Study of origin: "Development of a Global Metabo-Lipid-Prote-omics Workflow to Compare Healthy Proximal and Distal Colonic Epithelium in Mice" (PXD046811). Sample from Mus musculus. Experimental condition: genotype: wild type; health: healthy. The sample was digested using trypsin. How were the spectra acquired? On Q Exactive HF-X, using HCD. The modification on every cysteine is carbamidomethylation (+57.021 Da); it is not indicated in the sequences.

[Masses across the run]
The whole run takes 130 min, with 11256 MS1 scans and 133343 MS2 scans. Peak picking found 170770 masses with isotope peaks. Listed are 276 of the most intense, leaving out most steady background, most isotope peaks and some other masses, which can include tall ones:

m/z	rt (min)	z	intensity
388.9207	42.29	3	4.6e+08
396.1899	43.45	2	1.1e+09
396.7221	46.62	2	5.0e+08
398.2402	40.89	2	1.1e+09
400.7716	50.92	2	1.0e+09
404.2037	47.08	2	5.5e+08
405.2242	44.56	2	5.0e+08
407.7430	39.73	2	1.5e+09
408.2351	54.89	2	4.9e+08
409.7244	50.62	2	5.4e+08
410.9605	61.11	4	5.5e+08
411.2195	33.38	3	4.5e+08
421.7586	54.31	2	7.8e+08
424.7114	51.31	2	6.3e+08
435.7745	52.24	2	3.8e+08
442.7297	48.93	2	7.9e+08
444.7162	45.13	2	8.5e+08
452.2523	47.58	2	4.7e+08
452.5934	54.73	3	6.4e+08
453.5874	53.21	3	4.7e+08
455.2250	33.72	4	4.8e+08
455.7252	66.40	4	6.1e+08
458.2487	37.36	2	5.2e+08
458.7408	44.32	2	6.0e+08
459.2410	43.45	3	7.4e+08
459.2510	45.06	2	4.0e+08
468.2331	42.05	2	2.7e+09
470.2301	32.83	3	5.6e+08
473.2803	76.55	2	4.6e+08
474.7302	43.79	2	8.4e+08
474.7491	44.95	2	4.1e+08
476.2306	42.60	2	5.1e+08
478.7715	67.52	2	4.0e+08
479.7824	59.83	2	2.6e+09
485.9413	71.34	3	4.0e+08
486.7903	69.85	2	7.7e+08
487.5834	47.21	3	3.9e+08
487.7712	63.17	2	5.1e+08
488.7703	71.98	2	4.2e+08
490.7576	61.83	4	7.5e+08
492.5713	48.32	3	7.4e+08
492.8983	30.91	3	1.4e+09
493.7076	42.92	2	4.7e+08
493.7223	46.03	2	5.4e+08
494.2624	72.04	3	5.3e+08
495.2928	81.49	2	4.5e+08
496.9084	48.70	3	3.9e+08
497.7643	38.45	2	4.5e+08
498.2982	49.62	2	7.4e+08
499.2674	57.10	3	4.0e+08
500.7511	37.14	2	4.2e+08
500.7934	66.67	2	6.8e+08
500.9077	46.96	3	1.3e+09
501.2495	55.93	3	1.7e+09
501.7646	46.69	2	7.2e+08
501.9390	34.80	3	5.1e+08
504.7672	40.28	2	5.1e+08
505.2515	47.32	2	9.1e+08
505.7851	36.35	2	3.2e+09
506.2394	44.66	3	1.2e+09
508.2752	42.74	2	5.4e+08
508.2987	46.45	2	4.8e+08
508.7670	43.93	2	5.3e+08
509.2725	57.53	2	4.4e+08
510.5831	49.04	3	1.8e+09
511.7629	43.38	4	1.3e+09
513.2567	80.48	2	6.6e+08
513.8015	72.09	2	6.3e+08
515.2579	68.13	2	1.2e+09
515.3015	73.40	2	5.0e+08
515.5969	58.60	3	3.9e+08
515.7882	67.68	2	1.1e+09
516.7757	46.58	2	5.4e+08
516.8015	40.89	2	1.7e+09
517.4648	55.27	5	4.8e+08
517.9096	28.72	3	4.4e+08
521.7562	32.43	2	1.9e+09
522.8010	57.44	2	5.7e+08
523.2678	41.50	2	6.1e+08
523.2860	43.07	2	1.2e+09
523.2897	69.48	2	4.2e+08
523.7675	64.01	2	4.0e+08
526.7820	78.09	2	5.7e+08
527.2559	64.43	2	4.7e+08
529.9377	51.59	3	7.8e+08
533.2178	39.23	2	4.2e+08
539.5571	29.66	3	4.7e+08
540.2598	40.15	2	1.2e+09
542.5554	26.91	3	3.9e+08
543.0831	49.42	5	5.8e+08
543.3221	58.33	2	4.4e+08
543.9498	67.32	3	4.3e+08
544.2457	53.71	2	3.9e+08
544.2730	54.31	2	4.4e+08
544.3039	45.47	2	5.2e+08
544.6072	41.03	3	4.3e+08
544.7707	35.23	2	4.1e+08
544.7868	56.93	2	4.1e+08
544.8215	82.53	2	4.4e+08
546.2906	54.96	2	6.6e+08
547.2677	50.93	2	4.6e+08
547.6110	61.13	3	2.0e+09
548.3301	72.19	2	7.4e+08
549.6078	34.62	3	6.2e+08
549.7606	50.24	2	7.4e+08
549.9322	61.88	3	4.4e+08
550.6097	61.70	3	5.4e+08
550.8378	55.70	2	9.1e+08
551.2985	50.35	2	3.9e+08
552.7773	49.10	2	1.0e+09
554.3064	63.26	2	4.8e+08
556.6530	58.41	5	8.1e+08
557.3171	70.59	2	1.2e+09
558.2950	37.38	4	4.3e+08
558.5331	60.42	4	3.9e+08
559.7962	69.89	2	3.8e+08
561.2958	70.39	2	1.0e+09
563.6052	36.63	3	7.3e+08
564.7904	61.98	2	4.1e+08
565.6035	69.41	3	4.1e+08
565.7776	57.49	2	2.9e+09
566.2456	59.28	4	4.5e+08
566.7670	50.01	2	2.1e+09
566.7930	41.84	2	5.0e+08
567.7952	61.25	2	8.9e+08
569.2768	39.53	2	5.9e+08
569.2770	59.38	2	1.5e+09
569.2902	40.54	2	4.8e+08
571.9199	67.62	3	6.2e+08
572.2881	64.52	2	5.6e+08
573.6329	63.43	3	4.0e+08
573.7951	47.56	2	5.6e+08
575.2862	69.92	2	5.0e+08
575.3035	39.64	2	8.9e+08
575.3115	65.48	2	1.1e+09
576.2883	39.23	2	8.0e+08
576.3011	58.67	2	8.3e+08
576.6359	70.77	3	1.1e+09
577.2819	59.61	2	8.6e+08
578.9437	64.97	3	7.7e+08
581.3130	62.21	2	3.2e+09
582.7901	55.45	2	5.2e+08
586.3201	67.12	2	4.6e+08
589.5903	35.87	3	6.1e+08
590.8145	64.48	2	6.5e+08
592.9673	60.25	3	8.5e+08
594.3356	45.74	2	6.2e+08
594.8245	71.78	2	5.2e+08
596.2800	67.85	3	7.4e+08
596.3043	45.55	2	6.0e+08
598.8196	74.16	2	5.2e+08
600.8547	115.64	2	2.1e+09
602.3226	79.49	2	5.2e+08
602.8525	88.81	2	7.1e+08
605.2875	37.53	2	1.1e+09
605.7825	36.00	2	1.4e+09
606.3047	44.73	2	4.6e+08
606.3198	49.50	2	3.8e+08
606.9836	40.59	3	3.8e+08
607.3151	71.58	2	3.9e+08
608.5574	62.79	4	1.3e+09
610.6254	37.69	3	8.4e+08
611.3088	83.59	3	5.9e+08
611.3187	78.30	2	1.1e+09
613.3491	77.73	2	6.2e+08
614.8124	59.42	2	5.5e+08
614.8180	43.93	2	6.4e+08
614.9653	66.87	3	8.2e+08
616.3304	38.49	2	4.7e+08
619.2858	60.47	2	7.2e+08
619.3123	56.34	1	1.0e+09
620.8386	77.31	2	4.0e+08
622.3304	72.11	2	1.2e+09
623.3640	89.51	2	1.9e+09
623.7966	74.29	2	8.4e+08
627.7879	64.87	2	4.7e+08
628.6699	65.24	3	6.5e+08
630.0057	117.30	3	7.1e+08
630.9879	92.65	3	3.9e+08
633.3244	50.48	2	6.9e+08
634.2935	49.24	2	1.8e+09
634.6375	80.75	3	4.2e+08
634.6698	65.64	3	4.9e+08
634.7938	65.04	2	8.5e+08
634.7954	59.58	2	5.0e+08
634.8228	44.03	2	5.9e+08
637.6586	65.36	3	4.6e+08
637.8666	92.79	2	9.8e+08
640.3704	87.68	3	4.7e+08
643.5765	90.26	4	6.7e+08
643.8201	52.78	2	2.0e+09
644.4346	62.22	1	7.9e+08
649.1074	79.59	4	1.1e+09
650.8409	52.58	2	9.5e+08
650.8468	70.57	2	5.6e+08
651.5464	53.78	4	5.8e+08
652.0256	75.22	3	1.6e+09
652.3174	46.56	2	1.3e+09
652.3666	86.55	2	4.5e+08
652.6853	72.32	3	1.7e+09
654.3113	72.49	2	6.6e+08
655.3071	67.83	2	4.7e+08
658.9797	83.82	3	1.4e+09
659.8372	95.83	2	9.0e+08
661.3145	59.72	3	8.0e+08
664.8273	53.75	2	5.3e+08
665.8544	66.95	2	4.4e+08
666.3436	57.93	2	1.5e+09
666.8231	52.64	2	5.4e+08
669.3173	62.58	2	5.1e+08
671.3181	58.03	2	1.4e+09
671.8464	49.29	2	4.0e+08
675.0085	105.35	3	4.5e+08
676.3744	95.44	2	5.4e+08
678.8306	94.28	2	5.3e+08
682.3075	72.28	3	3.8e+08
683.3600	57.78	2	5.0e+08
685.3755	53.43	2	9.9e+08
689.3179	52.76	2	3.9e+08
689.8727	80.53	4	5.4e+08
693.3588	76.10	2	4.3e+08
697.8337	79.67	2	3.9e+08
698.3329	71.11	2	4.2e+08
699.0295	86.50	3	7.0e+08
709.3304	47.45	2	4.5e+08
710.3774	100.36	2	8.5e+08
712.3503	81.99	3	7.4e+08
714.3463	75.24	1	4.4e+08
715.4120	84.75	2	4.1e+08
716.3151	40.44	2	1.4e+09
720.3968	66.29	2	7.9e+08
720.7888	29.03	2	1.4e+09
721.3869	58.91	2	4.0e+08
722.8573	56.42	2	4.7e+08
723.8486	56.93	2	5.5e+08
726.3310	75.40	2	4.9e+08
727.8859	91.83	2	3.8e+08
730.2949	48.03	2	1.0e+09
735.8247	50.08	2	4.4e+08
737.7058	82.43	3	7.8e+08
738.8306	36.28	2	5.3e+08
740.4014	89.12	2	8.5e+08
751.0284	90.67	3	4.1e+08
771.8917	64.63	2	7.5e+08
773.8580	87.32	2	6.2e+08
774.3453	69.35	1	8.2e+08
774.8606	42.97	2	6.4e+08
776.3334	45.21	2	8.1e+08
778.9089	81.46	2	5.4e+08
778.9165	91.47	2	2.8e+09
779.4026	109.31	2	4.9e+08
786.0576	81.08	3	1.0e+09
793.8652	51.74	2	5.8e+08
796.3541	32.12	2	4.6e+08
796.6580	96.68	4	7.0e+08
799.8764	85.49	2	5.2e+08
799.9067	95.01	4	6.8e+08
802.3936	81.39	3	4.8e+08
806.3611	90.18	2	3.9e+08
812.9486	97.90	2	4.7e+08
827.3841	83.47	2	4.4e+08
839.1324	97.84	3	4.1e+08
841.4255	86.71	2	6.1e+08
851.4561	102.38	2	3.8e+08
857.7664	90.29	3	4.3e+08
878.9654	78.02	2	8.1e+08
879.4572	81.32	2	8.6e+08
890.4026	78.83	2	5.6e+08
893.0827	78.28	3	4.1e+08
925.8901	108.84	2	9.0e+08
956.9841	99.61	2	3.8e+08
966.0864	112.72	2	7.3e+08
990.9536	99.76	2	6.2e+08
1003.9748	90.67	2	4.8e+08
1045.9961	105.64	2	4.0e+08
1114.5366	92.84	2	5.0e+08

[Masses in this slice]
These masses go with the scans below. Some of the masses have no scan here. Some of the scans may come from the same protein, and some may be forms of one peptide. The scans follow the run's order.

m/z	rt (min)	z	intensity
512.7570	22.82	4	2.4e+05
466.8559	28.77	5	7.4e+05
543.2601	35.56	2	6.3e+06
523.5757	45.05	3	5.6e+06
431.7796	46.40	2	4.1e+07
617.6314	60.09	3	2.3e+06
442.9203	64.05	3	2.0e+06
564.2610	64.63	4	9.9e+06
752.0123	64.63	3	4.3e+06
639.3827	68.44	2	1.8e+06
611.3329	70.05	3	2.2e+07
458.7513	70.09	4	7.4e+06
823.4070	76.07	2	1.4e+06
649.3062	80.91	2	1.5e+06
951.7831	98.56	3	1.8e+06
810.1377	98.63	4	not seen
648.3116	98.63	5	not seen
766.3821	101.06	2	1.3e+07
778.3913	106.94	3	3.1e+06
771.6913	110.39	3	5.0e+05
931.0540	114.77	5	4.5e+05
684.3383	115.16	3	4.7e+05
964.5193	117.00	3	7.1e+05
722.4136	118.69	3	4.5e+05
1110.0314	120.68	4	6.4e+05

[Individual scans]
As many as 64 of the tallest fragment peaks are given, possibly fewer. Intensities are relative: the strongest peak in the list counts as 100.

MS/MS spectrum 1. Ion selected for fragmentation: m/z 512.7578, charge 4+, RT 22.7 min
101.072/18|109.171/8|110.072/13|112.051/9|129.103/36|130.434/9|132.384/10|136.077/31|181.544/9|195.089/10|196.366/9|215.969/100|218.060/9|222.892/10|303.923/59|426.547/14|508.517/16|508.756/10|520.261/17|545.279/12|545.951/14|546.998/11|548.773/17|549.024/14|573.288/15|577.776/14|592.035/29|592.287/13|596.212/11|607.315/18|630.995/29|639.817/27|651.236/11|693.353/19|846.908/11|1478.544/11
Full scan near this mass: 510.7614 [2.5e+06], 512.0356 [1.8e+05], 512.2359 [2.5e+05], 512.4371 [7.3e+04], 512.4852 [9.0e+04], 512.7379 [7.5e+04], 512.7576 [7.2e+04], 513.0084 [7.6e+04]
Putative peptide: no confident match

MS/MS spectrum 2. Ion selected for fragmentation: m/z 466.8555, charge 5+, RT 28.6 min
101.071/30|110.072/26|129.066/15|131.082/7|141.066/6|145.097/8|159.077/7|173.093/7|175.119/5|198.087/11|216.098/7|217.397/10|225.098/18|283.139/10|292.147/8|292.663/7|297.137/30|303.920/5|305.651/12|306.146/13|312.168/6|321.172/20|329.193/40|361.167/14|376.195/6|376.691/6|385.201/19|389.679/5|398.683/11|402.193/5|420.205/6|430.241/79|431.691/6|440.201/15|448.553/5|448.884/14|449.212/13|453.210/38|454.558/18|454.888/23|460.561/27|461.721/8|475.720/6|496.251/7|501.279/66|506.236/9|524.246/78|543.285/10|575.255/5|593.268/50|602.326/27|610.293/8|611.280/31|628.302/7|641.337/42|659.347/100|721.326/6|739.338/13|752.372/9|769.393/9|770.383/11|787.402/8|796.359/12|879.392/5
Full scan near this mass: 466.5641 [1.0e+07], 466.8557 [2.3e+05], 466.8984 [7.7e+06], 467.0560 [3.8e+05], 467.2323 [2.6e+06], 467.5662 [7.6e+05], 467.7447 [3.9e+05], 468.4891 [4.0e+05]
Putative peptide: not identified

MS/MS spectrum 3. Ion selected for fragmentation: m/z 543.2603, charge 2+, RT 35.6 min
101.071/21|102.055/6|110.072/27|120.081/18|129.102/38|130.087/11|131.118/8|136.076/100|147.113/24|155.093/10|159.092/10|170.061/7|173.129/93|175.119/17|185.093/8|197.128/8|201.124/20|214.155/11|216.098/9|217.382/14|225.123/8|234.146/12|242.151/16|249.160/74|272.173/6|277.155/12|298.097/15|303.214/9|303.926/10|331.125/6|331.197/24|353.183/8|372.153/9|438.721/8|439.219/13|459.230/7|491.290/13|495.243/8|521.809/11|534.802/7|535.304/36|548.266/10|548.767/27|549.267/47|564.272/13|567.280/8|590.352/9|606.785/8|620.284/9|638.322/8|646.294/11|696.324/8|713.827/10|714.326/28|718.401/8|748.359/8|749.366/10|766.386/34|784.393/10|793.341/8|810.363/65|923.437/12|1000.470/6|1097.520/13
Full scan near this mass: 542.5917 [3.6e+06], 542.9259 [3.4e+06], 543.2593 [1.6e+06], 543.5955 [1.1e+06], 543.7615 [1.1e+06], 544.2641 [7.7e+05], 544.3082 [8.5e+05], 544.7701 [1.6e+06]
Putative peptide: QPDHGQFTR (0.50)
From: Bromodomain containing 10 (Brd10, H3BKP8), if the peptide is right
Fragment ions: b7 = 810.363, imm H = 110.072, a1 = 101.071, imm F = 120.081, y1 = 175.119, b7-NH3 = 793.341

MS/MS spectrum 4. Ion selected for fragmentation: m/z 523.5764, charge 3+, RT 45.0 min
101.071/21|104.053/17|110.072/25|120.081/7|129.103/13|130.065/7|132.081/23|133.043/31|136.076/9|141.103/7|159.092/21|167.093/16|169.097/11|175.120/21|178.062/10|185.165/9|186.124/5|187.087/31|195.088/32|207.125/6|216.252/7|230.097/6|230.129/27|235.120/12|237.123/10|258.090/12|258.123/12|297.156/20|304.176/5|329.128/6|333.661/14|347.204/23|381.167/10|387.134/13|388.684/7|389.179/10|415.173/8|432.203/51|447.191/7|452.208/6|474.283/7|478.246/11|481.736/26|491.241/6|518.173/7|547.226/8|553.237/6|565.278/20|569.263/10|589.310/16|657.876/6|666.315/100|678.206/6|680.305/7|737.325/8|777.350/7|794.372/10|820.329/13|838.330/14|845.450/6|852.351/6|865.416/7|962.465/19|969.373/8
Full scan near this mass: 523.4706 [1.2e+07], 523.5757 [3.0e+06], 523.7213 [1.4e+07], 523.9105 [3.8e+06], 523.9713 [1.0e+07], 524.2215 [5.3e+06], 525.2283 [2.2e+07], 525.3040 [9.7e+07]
Putative peptide: FRVADQDGDSMATR (0.99)
From: Reticulocalbin-3 (Rcn3, Q8BH97)
Fragment ions: y3 = 347.204, imm Q = 101.071, y1 = 175.120, y5 = 565.278, imm M = 104.053, b5 = 589.310, y4 = 478.246, y7 = 737.325, b4 = 474.283, imm F = 120.081, y6 = 680.305, y8 = 852.351, b2 = 304.176
Likely also present: AWGHPCEMCPAQPHPCR, 4+, precursor 523.47. Ions: b2 = 258.123, y3 = 432.203, y4 = 569.263, y5 = 666.315, y6 = 794.372, b7 = 838.330, y7 = 865.416, y8 = 962.465, b8 = 969.373

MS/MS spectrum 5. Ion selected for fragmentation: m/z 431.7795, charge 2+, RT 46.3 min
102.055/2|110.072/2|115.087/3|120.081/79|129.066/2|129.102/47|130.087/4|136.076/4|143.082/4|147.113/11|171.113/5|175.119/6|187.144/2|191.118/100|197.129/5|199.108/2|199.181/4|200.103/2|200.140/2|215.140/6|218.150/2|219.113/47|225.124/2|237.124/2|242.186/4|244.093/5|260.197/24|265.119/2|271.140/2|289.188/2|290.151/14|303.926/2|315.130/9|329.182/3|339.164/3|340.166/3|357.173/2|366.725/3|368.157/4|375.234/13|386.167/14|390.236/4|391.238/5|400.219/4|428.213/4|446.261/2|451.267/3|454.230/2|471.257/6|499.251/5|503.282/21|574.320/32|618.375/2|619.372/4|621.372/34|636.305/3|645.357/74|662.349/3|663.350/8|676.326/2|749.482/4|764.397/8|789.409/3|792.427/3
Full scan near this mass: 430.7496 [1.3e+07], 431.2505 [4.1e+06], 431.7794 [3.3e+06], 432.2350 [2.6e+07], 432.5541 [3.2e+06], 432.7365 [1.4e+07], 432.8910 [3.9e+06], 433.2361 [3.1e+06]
Putative peptide: unassigned

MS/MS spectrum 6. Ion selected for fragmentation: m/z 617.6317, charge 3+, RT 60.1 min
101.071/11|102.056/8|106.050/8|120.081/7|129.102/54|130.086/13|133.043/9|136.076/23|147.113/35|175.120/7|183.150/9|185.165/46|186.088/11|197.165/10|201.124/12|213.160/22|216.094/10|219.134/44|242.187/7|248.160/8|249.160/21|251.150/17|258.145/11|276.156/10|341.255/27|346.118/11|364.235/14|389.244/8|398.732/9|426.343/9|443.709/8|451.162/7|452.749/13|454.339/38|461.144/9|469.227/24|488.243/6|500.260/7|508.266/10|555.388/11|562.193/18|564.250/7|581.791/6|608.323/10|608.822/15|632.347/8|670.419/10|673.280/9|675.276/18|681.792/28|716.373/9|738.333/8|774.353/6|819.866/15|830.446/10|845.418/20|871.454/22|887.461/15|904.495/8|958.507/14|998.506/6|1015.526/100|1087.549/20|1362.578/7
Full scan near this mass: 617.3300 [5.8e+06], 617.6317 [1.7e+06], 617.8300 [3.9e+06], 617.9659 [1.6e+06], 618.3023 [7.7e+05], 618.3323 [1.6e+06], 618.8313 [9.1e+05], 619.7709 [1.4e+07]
Putative peptide: IVYICCGEDHTAALTK (0.90)
From: Probable E3 ubiquitin-protein ligase HERC4 (Herc4, Q6PAV2)
Fragment ions: y1-H2O = 129.102, a2 = 185.165, y1 = 147.113, y12++ = 681.792, imm Y = 136.076, b2 = 213.160, y14++ = 819.866, y1-NH3 = 130.086, imm C(cam) = 133.043, y12-NH3++ = 673.280, y13++ = 738.333, y2 = 248.160, imm E = 102.056, y12 = 1362.578
Likely also present: KIVITDCGQLS, 2+, precursor 617.33. Ions: y1 = 106.050, y2 = 219.134, b2 = 242.187, b3 = 341.255, b4 = 454.339, b5 = 555.388, b7 = 830.446, b8 = 887.461, b9 = 1015.526

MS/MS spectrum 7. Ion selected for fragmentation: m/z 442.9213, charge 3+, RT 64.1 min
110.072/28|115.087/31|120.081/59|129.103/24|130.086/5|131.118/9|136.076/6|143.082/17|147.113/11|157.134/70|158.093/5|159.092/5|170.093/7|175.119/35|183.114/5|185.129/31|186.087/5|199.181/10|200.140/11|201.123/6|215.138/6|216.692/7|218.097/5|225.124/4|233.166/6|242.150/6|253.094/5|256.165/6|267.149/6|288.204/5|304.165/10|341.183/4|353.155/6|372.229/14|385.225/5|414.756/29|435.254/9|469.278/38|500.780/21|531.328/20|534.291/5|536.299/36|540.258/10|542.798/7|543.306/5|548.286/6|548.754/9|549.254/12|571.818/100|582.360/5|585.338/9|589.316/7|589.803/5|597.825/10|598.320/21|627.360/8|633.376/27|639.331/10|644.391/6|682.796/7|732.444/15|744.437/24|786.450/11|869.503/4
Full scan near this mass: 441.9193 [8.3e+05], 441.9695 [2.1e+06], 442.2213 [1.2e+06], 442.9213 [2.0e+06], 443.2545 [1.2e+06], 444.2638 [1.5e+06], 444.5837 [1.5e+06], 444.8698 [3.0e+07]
Putative peptide: ALAAGDAIAEIRR (0.99)
From: Dual specificity protein phosphatase 23 (Dusp23, Q6NT99)
Fragment ions: y11++ = 571.818, a2 = 157.134, y10++ = 536.299, y1 = 175.119, b2 = 185.129, y7++ = 414.756, y9++ = 500.780, y5-NH3 = 627.360, b3 = 256.165, y1-NH3 = 158.093

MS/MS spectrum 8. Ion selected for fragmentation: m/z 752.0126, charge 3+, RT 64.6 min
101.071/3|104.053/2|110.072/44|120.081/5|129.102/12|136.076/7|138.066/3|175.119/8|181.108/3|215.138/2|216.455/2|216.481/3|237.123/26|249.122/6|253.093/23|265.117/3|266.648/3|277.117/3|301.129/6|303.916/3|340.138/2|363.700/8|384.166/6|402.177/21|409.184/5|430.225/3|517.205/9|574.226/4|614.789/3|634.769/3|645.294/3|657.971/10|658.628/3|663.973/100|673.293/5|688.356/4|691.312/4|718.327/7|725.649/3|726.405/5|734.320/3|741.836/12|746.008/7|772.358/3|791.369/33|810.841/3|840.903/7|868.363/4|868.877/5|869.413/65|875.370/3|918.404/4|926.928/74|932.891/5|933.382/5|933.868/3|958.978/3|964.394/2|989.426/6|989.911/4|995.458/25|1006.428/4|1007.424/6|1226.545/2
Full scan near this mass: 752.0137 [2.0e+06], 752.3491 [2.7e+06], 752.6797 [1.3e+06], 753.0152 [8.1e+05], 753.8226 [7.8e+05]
Putative peptide: TYHDGVVTINMMCAESNRR (0.99)
From: Complement factor D (Cfd, P03953)
Fragment ions: y17+++ = 663.973, y16++ = 926.928, y15++ = 869.413, imm H = 110.072, y13++ = 791.369, a2 = 237.123, y17++ = 995.458, HD internal = 253.093, b3 = 402.177, y12++ = 741.836, b4 = 517.205, y1 = 175.119, imm Y = 136.076, y14++ = 840.903, precursor-H2O+++ = 746.008, y18+++ = 718.327, b3-H2O = 384.166, YH internal = 301.129, HDGV internal = 409.184, b6 = 673.293, y8-NH3 = 1006.428, b5 = 574.226, y11++ = 691.312, y4++ = 266.648, b7 = 772.358, b2 = 265.117, y10++ = 634.769, TI internal = 215.138, imm M = 104.053

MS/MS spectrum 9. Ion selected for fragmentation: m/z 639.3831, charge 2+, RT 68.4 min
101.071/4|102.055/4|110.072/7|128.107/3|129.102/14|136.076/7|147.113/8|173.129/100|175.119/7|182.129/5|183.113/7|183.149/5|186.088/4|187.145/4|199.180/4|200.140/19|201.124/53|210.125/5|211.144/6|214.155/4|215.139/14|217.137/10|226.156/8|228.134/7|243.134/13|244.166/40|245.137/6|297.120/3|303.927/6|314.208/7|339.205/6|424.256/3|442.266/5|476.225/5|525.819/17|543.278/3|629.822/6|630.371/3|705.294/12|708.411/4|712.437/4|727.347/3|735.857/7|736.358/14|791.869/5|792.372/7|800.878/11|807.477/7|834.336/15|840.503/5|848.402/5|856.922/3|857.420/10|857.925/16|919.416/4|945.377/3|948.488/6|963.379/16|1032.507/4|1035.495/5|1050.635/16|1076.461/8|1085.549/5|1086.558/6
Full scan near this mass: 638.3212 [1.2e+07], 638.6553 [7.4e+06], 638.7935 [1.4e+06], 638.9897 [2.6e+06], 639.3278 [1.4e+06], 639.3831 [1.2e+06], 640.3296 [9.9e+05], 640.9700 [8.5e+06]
Putative peptide: QVPLQLQQVPK (0.99)
From: NADPH oxidase activator 1 (Noxa1, Q8CJ00)
Fragment ions: y2 = 244.166, a2 = 200.140, y9++ = 525.819, y9 = 1050.635, y1-H2O = 129.102, y1 = 147.113, y2-H2O = 226.156, b2 = 228.134, b7 = 807.477, PLQ internal = 339.205, b2-H2O = 210.125, y7 = 840.503, y6 = 712.437, a1 = 101.071, precursor-H2O++ = 630.371
Likely also present: SLIEEGGDWDR, 2+, precursor 638.79. Ions: y1 = 175.119, b2 = 201.124, b3 = 314.208, y3 = 476.225, y6 = 705.294, y7 = 834.336, y8 = 963.379, y9 = 1076.461

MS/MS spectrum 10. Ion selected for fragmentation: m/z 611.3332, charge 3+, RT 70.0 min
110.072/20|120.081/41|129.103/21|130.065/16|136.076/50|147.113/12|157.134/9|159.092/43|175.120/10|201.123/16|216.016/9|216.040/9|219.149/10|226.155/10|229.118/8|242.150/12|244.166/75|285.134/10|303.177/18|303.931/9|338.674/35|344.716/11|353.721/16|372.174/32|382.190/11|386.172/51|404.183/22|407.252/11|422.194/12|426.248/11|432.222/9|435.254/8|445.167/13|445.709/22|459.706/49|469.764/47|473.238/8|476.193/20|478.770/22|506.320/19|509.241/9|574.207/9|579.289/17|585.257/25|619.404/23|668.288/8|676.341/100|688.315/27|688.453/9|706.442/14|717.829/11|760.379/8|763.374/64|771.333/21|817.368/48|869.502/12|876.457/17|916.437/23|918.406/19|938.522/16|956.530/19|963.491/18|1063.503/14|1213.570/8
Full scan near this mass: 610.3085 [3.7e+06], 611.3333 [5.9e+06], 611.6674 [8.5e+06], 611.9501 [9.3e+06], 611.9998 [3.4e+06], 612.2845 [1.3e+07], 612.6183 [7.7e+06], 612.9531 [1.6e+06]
Putative peptide: IRHVISYSLSPFEQR (0.99)
From: Cytochrome b-c1 complex subunit 8 (Uqcrq, Q9CQ69)
Fragment ions: y5 = 676.341, y6 = 763.374, imm Y = 136.076, b8-H2O++ = 469.764, imm F = 120.081, y5++ = 338.674, b5 = 619.404, b8++ = 478.770, imm H = 110.072, b4 = 506.320, b8 = 956.530, y2 = 303.177, y8 = 963.491, y4 = 579.289, y7 = 876.457, b8-H2O = 938.522, IS internal = 201.123, b6++ = 353.721, b6 = 706.442, b7 = 869.502, b7-H2O++ = 426.248, b3 = 407.252, y6++ = 382.190, b6-H2O++ = 344.716, y1 = 175.120, y3 = 432.222, y8-H2O++ = 473.238, b7++ = 435.254
Likely also present: HFHYWFVESQNDPK, 3+, precursor 611.95. Ions: y1 = 147.113, y2 = 244.166, b2 = 285.134, b3 = 422.194, b4 = 585.257, b5 = 771.333, y7 = 817.368, y8 = 916.437, b6 = 918.406, y9 = 1063.503

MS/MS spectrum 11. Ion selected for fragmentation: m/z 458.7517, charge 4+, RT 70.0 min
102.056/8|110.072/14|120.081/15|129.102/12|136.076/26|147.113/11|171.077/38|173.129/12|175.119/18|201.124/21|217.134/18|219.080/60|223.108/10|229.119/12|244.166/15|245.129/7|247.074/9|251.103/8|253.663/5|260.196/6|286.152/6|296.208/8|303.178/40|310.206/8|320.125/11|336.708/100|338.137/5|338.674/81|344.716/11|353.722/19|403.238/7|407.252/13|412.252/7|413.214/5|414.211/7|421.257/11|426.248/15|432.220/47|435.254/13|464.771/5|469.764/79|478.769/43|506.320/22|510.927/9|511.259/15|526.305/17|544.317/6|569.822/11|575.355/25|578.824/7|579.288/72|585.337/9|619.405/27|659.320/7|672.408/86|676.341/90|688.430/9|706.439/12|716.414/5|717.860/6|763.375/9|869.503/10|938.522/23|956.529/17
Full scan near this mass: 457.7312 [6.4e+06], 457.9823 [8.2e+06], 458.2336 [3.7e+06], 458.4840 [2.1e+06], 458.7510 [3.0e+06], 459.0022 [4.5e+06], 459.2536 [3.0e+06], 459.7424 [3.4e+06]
The same neutral mass as scan 10, in a different charge state and at about the same time. The peaks in common include that scan's b8++, y1, y2, y3, y4, y5, y5++ and y6.
Putative peptide: IRHVISYSLSPFEQR (0.99)
From: Cytochrome b-c1 complex subunit 8 (Uqcrq, Q9CQ69)
Fragment ions: y5 = 676.341, y5++ = 338.674, b8-H2O++ = 469.764, y4 = 579.288, y3 = 432.220, b8++ = 478.769, y2 = 303.178, b5 = 619.405, imm Y = 136.076, b8-H2O = 938.522, b4 = 506.320, IS internal = 201.124, b6++ = 353.722, y1 = 175.119, PF-CO internal = 217.134, b9-H2O++ = 526.305, b8 = 956.529, b7-H2O++ = 426.248, imm F = 120.081, imm H = 110.072, b3 = 407.252, b7++ = 435.254, b6 = 706.439, IS-CO internal = 173.129, SYS-H2O internal = 320.125, b6-H2O++ = 344.716, b10-H2O++ = 569.822, b7 = 869.503, SY-CO internal = 223.108, b6-H2O = 688.430, y6 = 763.375, b5++ = 310.206, imm E = 102.056, SY internal = 251.103, y3-H2O = 414.211, PF internal = 245.129, y5-NH3 = 659.320, b10++ = 578.824, y2-NH3 = 286.152, SYS internal = 338.137, b4++ = 253.663

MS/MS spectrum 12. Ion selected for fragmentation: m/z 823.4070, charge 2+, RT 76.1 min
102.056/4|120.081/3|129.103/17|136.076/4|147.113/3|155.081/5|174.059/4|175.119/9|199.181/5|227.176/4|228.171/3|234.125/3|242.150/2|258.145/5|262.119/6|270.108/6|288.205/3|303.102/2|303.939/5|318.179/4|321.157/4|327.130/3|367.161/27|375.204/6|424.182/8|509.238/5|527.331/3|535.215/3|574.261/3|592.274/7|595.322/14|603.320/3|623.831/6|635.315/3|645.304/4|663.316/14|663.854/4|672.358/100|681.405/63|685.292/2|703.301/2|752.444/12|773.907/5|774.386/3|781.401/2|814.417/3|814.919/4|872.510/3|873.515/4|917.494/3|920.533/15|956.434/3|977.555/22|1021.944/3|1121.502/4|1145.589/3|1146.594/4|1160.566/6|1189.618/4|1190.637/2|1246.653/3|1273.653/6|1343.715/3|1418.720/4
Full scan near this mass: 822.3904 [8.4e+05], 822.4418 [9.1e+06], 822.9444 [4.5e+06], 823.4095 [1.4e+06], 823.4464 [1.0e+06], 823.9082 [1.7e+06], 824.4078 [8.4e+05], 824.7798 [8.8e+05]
Putative peptide: [Acetyl]-MEPGPDGPAAPGPAAIR (0.99)
From: Spermidine synthase (Srm, Q64674)
Fragment ions: y15++ = 672.358, y7 = 681.405, PGPD internal = 367.161, y11 = 977.555, y10 = 920.533, y13++ = 595.322, y8 = 752.444, y1 = 175.119, PGPDG internal = 424.182, y14++ = 623.831, GPD internal = 270.108, PG internal = 155.081, PDGPAA internal = 509.238, imm E = 102.056, b1 = 174.059, GPDG internal = 327.130, y2 = 288.205, y15 = 1343.715, y5 = 527.331, y14 = 1246.653, b2 = 303.102

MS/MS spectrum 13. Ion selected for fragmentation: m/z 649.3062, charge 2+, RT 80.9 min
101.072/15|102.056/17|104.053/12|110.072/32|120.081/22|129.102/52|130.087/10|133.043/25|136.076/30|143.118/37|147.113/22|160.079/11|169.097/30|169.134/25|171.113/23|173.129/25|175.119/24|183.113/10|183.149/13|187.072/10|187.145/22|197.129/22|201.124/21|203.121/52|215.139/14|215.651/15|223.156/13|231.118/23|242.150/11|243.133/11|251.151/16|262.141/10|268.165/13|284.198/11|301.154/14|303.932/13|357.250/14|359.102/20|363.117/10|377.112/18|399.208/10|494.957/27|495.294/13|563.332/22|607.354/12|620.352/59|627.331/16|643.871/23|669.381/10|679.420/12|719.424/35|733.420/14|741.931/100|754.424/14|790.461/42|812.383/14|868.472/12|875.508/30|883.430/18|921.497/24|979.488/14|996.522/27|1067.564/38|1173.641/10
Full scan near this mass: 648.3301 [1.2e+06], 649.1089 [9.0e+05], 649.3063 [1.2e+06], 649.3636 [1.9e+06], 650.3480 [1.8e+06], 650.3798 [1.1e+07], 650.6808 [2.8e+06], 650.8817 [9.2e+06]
Putative peptide: DTCMAVGFLQR (0.99)
From: NADPH oxidase activator 1 (Noxa1, Q8CJ00)
Fragment ions: y5 = 620.352, y7 = 790.461, y6 = 719.424, imm C(cam) = 133.043, y1 = 175.119, y8 = 921.497, y4 = 563.332, imm F = 120.081, b3-H2O = 359.102, b3 = 377.112, imm Q = 101.072, imm M = 104.053, CMA internal = 363.117
Likely also present: MVAGANFYIVGR, 2+, precursor 649.34. Ions: b2 = 231.118, y5 = 607.354, y6 = 754.424, y7 = 868.472, y9 = 996.522, y10 = 1067.564

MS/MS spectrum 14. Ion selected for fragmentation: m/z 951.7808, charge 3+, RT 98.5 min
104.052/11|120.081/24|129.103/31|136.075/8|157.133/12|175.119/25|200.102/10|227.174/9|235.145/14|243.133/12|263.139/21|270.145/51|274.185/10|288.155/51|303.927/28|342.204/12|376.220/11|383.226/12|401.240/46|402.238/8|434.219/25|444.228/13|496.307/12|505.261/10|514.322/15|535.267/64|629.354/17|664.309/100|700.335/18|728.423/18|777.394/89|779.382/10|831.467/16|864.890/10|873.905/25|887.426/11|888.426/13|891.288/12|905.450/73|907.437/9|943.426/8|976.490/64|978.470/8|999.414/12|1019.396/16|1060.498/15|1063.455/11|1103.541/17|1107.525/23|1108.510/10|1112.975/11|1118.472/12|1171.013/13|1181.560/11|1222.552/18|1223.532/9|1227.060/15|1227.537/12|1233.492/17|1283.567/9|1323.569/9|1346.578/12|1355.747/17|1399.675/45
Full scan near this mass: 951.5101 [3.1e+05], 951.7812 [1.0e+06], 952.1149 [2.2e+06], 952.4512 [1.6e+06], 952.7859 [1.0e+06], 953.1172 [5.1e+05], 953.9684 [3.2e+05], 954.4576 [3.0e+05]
Putative peptide: SSILLDVKPW[Dioxidation]DDETDMAQLETCVR (0.80)
From: Elongation factor 1-delta (Eef1d, P57776), if the peptide is right
Fragment ions: y5 = 664.309, y6 = 777.394, y7 = 905.450, y8 = 976.490, y4 = 535.267, b3 = 288.155, b3-H2O = 270.145, b4 = 401.240, y3 = 434.219, b15++ = 873.905, y1 = 175.119, y9 = 1107.525, b7 = 728.423, y10 = 1222.552, b6 = 629.354, b5 = 514.322, y20++ = 1227.060, y7-NH3 = 888.426, y7-H2O++ = 444.228, LE internal = 243.133, LLD internal = 342.204, y16++ = 999.414, b4-H2O = 383.226, b5-H2O = 496.307, imm M = 104.052, y17++ = 1063.455, b15-H2O++ = 864.890, AQ internal = 200.102, y2 = 274.185, IL internal = 227.174

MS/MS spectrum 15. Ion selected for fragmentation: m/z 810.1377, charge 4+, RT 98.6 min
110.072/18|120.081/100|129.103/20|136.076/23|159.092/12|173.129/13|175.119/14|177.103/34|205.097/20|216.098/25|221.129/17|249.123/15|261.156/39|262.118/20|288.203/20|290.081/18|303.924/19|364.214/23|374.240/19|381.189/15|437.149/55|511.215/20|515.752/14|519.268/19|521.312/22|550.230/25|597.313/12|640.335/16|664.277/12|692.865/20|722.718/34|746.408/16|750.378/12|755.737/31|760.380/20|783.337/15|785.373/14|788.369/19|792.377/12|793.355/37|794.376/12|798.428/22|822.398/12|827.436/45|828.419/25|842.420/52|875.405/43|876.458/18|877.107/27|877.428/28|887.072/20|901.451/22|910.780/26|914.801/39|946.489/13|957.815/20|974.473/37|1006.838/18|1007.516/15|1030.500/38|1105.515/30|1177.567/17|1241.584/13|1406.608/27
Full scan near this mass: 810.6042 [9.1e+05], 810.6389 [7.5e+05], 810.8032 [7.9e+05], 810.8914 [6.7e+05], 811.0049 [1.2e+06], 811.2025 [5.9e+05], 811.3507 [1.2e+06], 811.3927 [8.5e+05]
Putative peptide: GFGFVTFENEDVVEKVCEIHFHEINNK (0.60)
From: RNA-binding protein Musashi homolog 2 (Msi2, Q920Q6), if the peptide is right
Fragment ions: imm F = 120.081, y2 = 261.156, a2 = 177.103, y7 = 901.451, b3 = 262.118, b2 = 205.097, y1-H2O = 129.103, imm H = 110.072, y20++ = 1241.584
Likely also present: SGFARPGDLEFEDFSQVINRVPSDSSLGTPDGRPELR, 5+, precursor 810.40. Ions: y1 = 175.119, y2 = 288.203, b5 = 519.268, b8 = 788.369, b10 = 1030.500, b11 = 1177.567

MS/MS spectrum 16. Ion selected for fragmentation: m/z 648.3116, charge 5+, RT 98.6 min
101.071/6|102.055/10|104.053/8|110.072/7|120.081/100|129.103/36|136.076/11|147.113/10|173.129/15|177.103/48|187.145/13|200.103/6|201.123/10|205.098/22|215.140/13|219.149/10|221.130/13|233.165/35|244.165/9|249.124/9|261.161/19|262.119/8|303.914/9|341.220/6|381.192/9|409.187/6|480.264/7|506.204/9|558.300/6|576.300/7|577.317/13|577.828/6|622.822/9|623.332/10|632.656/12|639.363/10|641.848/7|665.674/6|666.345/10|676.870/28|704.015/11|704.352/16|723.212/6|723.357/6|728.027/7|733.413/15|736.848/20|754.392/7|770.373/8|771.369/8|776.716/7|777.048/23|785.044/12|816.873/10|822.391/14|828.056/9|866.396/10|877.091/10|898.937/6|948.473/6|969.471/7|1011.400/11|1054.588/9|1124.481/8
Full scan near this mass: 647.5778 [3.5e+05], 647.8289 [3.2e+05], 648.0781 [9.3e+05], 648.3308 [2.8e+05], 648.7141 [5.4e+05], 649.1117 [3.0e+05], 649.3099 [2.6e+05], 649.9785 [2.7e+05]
Putative peptide: GFGFVTFENEDVVEKVCEIHFHEINNK (0.99)
From: RNA-binding protein Musashi homolog 2 (Msi2, Q920Q6)
Fragment ions: imm F = 120.081, a2 = 177.103, y1-H2O = 129.103, b2 = 205.098, y2 = 261.161, y17+++ 13C = 704.352, y19+++ = 785.044, y15+++ = 632.656, y17+++ = 704.015, y21+++ = 877.091, y1 = 147.113, imm E = 102.055, y20+++ = 828.056, a4 = 381.192, y12++ = 770.373, b3 = 262.119, y6 = 754.392, imm H = 110.072, y9++ = 576.300, y14++ = 898.937, b4 = 409.187, y16+++ = 665.674, y15++ = 948.473

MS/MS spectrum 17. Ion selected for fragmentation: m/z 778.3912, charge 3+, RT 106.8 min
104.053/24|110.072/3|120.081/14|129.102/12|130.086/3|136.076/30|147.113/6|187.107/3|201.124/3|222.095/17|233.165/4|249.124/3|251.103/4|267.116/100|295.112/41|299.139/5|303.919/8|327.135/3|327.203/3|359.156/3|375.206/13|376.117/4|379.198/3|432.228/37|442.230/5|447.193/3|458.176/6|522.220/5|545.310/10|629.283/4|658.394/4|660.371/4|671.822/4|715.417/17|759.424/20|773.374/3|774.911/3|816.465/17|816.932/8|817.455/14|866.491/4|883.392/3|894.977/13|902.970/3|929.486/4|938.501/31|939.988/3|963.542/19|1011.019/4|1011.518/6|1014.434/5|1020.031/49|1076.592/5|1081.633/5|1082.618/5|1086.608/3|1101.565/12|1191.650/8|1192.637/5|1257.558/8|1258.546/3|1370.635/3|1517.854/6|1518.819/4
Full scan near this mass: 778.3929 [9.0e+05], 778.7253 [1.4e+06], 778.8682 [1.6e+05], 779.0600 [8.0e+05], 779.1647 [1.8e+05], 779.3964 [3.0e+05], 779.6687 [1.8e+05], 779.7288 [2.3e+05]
Putative peptide: MYYSGVDPTKDIFTGLIGPMK (0.99)
From: Ceruloplasmin (Cp, Q61147)
Fragment ions: a2 = 267.116, y19++ = 1020.031, b2 = 295.112, y4 = 432.228, y18++ = 938.501, imm Y = 136.076, imm M = 104.053, y14++ = 759.424, y9 = 963.542, y8 = 816.465, y7 = 715.417, imm F = 120.081, y3 = 375.206, y17++ = 894.977, y1-H2O = 129.102, y20++ = 1101.565, y5 = 545.310, y11 = 1191.650, b11 = 1257.558, y15++ = 816.932, b3 = 458.176, y19-NH3++ = 1011.518, y14 = 1517.854, y1 = 147.113, b9 = 1014.434, DPTK internal = 442.230, YY-CO internal = 299.139, y19-H2O++ = 1011.019, y12++ = 660.371, y18-H2O++ = 929.486, YS internal = 251.103, b11++ = 629.283, y6 = 658.394, PTK internal = 327.203, FT internal = 249.124, b12 = 1370.635, SGVD internal = 359.156, y1-NH3 = 130.086, YY internal = 327.135

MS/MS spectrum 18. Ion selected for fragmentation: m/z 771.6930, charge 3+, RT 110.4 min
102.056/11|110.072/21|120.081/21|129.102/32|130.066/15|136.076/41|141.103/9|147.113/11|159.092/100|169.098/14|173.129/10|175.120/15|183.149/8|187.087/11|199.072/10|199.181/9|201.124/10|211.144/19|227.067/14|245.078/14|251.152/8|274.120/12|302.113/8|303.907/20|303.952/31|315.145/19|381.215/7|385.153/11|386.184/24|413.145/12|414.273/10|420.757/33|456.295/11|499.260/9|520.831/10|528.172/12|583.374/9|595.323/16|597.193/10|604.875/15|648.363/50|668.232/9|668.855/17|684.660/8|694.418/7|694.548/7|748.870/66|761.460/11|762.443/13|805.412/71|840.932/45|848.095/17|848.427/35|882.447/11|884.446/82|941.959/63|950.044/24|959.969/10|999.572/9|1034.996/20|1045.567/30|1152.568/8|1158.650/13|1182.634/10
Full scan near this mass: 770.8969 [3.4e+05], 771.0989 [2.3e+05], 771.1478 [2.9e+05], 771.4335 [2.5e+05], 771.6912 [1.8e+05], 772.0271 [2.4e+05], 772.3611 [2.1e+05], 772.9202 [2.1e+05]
Putative peptide: EDWDSALCFFSDVREPLAR (0.99)
From: NADPH oxidase activator 1 (Noxa1, Q8CJ00)
Fragment ions: imm W = 159.092, y15++ = 884.446, y13++ = 805.412, y12++ = 748.870, y16++ = 941.959, y14++ = 840.932, y7++ = 420.757, imm F = 120.081, y17++ = 1034.996, PL internal = 211.144, y11++ = 668.855, y10++ = 595.323, y1 = 175.120, b2 = 245.078, b2-H2O = 227.067, DW-CO internal = 274.120, b3-H2O = 413.145, b4-H2O = 528.172, a1 = 102.056, y4 = 456.295, PL-CO internal = 183.149, DW internal = 302.113

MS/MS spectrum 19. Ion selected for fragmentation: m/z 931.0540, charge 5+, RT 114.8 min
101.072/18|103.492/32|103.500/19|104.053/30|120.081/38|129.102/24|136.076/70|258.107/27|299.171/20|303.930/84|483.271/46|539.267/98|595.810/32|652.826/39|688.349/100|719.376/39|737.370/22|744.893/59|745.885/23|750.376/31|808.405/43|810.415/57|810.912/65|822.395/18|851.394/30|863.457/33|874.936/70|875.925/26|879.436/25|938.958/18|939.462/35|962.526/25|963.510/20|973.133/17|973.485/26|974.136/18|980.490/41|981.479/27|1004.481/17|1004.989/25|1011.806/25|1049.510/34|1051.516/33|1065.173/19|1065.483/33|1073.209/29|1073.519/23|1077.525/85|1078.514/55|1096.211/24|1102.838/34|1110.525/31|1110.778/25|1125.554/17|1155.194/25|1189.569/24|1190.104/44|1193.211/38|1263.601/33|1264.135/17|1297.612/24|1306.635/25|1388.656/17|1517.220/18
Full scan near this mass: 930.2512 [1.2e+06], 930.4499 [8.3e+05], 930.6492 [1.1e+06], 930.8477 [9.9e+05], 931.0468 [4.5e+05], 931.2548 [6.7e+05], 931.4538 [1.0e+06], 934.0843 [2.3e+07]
Putative peptide: SKTYGNVLVLDGVIQCTERDEFSYQEMIANLPLCSHPNPR (0.90)
From: Spermidine synthase (Srm, Q64674)
Fragment ions: y12++ = 688.349, y9++ = 539.267, y9 = 1077.525, imm Y = 136.076, y15++ = 874.936, y14++ 13C = 810.912, y13++ = 744.893, y14++ = 810.415, y4 = 483.271, y8 = 980.490, y11++ = 652.826, imm F = 120.081, y16++ 13C = 939.462, y32+++ = 1263.601, b8 = 863.457, y10++ = 595.810, b7 = 750.376, imm M = 104.053, QE internal = 258.107, b23++ = 1306.635, b9 = 962.526, b21++ = 1189.569, b23-H2O++ = 1297.612, b3-H2O = 299.171, imm Q = 101.072, y16++ = 938.958

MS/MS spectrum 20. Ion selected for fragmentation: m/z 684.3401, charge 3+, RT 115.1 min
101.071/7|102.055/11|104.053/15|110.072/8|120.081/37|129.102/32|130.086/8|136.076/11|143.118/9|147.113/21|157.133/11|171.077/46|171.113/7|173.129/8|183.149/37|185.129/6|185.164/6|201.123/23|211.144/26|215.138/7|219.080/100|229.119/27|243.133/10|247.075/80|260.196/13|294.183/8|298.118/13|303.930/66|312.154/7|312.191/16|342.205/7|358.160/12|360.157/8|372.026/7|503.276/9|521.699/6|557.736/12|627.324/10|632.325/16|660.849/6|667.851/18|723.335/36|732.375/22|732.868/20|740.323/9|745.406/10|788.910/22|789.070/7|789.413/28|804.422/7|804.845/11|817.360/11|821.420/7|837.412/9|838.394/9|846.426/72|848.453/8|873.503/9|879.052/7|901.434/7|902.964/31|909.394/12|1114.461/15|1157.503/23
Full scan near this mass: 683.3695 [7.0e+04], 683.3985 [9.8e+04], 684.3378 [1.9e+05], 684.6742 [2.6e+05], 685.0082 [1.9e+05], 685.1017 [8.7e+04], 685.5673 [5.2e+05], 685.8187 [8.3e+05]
Putative peptide: DMIDLEANFEKIENELK (0.99)
From: V-type proton ATPase 116 kDa subunit a 1 (Atp6v0a1, Q9Z1G4)
Fragment ions: a2 = 219.080, b2 = 247.075, y14++ = 846.426, imm F = 120.081, y1-H2O = 129.102, y15++ = 902.964, y13++ 13C = 789.413, ID internal = 229.119, ID-CO internal = 201.123, y12++ = 732.375, y13++ = 788.910, y1 = 147.113, y11++ = 667.851, y5 = 632.325, imm M = 104.053, y2 = 260.196, DLE internal = 358.160, imm E = 102.055, y6 = 745.406, LE internal = 243.133, y4 = 503.276, y14-H2O++ = 837.412, y7 = 873.503, b3 = 360.157, y1-NH3 = 130.086, IDL internal = 342.205, LE-CO internal = 215.138

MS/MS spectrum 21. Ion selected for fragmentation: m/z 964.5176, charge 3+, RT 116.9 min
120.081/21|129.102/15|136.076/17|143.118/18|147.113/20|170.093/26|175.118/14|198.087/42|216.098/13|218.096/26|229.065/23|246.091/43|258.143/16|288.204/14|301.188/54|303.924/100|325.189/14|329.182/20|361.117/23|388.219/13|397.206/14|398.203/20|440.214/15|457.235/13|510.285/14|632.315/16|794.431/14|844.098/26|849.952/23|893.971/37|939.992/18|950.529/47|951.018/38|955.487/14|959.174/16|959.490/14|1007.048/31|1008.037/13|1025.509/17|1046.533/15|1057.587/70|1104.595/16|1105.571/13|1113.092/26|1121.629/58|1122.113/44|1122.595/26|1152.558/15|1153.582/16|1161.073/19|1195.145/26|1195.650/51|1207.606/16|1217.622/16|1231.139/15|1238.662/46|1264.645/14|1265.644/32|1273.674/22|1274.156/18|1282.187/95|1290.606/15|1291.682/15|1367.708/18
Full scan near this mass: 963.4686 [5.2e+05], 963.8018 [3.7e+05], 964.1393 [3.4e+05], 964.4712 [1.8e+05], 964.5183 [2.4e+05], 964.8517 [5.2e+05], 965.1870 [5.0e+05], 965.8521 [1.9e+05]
Putative peptide: GTGLSSFQTLLAQALLHQTQTGQLSYK (0.99)
From: NADPH oxidase activator 1 (Noxa1, Q8CJ00)
Fragment ions: y23++ = 1282.187, y19++ = 1057.587, y20++ = 1121.629, a4 = 301.188, y21++ 13C = 1195.650, y17++ = 950.529, y22++ = 1238.662, b3-H2O = 198.087, y16++ = 893.971, y18++ = 1007.048, y20-NH3++ = 1113.092, y21++ = 1195.145, y15-NH3++ = 849.952, y23-NH3++ = 1273.674, imm F = 120.081, b5-H2O = 398.203, y1 = 147.113, b4 = 329.182, y9 = 1025.509, imm Y = 136.076, GLS internal = 258.143, y10 = 1153.582, b7-H2O = 632.315, b25++ = 1291.682, y1-H2O = 129.102, y3 = 397.206, y4 = 510.285, y14++ = 794.431, b11 = 1105.571, b3 = 216.098

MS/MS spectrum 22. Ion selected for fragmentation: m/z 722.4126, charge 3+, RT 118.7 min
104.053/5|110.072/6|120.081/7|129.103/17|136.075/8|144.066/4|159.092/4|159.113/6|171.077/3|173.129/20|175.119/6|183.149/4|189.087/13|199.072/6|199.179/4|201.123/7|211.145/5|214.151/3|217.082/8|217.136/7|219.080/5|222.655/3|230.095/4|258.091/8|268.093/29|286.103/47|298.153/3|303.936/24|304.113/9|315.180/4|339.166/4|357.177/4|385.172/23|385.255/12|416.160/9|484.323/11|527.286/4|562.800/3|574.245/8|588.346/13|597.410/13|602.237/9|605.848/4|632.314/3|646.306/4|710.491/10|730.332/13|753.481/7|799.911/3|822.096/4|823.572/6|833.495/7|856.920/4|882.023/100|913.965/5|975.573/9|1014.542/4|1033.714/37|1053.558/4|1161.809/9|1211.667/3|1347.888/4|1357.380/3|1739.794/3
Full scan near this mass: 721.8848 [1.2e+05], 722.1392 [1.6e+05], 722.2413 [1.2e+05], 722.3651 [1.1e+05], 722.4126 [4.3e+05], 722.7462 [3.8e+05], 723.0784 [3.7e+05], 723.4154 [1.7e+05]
Putative peptide: DTSVPCSAWKPLLLIVPLR (0.99)
From: Cysteine protease ATG4A (Atg4a, Q8C9S8)
Fragment ions: y15++ = 882.023, b3-H2O = 286.103, y9 = 1033.714, b4-H2O = 385.172, y5 = 597.410, a2 = 189.087, PCSAWK internal = 730.332, y3 = 385.255, y4 = 484.323, y6 = 710.491, PCSAW internal = 602.237, PCSA internal = 416.160, b3 = 304.113, y10 = 1161.809, PC internal = 258.091, b2 = 217.082, y13++ = 753.481, y14++ = 833.495, y7 = 823.572, y1 = 175.119, b2-H2O = 199.072, PL internal = 211.145, y11 = 1347.888, PL-CO internal = 183.149, PC-CO internal = 230.095, WK internal = 315.180, imm W = 159.092

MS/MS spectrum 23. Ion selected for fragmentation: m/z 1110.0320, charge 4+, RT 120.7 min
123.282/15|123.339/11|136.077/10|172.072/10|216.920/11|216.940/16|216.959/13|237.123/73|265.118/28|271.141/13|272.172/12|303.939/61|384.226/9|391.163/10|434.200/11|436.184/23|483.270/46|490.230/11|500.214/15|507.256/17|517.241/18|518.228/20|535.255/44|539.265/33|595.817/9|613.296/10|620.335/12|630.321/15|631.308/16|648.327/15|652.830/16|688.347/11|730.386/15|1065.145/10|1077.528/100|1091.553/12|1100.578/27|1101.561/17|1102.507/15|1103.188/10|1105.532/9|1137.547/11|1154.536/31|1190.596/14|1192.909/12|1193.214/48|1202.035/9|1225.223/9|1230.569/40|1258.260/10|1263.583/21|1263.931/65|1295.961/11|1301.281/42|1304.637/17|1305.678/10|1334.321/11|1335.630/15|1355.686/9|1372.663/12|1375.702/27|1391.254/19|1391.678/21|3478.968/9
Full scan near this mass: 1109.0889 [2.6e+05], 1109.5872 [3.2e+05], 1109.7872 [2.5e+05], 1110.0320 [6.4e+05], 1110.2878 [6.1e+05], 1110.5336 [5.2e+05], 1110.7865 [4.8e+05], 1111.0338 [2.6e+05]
Putative peptide: TYGNVLVLDGVIQCTERDEFSYQEMIANLPLCSHPNPR with an M+1 precursor (0.45) or TYGNVLVLDGVIQCTER[Deamidated]DEFSYQEMIANLPLCSHPNPR (0.35) or TYGNVLVLDGVIQ[Deamidated]CTERDEFSYQEMIANLPLCSHPNPR (0.10)
From: Spermidine synthase (Srm, Q64674)
Fragment ions, assuming the first: y9 = 1077.528, a2 = 237.123, y4 = 483.270, b5 = 535.255, y33+++ = 1301.281, y31+++ = 1230.569, y9++ = 539.265, y29+++ = 1154.536, b2 = 265.118, y12 = 1375.702, b4 = 436.184, y32+++ = 1263.583, b5-NH3 = 518.228, b5-H2O = 517.241, y11 = 1304.637, a5 = 507.256, y11++ = 652.830, b6-NH3 = 631.308, b23-H2O++ = 1335.630, b7-NH3 = 730.386, b6-H2O = 630.321, y27+++ = 1102.507, b6 = 648.327, y10 = 1190.596, GNV internal = 271.141, y5 = 620.335, y2 = 272.172, y19++ = 1137.547, y7++ = 434.200, y12++ = 688.347, y34+++ = 1334.321, imm Y = 136.077, GN internal = 172.072, GNVL internal = 384.226, y10++ = 595.817, precursor-NH3++++ = 1105.532

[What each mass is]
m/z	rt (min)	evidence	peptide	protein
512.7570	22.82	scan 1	unknown	-
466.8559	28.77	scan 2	unknown	-
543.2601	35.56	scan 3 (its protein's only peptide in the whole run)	QPDHGQFTR (only a guess)	Brd10, if the peptide is right (rests on one peptide)
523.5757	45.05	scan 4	FRVADQDGDSMATR	Rcn3
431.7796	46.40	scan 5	unknown	-
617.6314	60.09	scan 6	IVYICCGEDHTAALTK	Herc4
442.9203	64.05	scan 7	ALAAGDAIAEIRR	Dusp23
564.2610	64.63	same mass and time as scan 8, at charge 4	TYHDGVVTINMMCAESNRR	Cfd
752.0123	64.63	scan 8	TYHDGVVTINMMCAESNRR	Cfd
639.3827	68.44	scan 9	QVPLQLQQVPK	Noxa1
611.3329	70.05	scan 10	IRHVISYSLSPFEQR	Uqcrq
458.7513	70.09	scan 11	IRHVISYSLSPFEQR	Uqcrq
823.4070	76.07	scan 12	[Acetyl]-MEPGPDGPAAPGPAAIR	Srm
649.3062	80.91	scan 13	DTCMAVGFLQR	Noxa1
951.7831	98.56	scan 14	SSILLDVKPW[Dioxidation]DDETDMAQLETCVR (uncertain)	Eef1d, if the peptide is right
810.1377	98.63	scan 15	GFGFVTFENEDVVEKVCEIHFHEINNK (uncertain)	Msi2, if the peptide is right
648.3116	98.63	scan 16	GFGFVTFENEDVVEKVCEIHFHEINNK	Msi2
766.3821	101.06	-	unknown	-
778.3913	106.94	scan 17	MYYSGVDPTKDIFTGLIGPMK	Cp
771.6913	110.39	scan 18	EDWDSALCFFSDVREPLAR	Noxa1
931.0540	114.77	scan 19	SKTYGNVLVLDGVIQCTERDEFSYQEMIANLPLCSHPNPR	Srm
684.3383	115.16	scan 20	DMIDLEANFEKIENELK	Atp6v0a1
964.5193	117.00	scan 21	GTGLSSFQTLLAQALLHQTQTGQLSYK	Noxa1
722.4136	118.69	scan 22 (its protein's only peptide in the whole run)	DTSVPCSAWKPLLLIVPLR	Atg4a (rests on one peptide)
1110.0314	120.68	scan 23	TYGNVLVLDGVIQCTERDEFSYQEMIANLPLCSHPNPR with an M+1 precursor (modification uncertain)	Srm

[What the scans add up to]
- Scans 9, 13, 18 and 21: 4 peptides of NADPH oxidase activator 1 (Noxa1, Q8CJ00). These scans cover residues 21-39, 68-78, 170-180 and 301-327 of its 444 residues.
- Scans 12, 19 and 23: 3 peptides of Spermidine synthase (Srm, Q64674). These scans cover residues 1-17 and 56-95 of its 302 residues.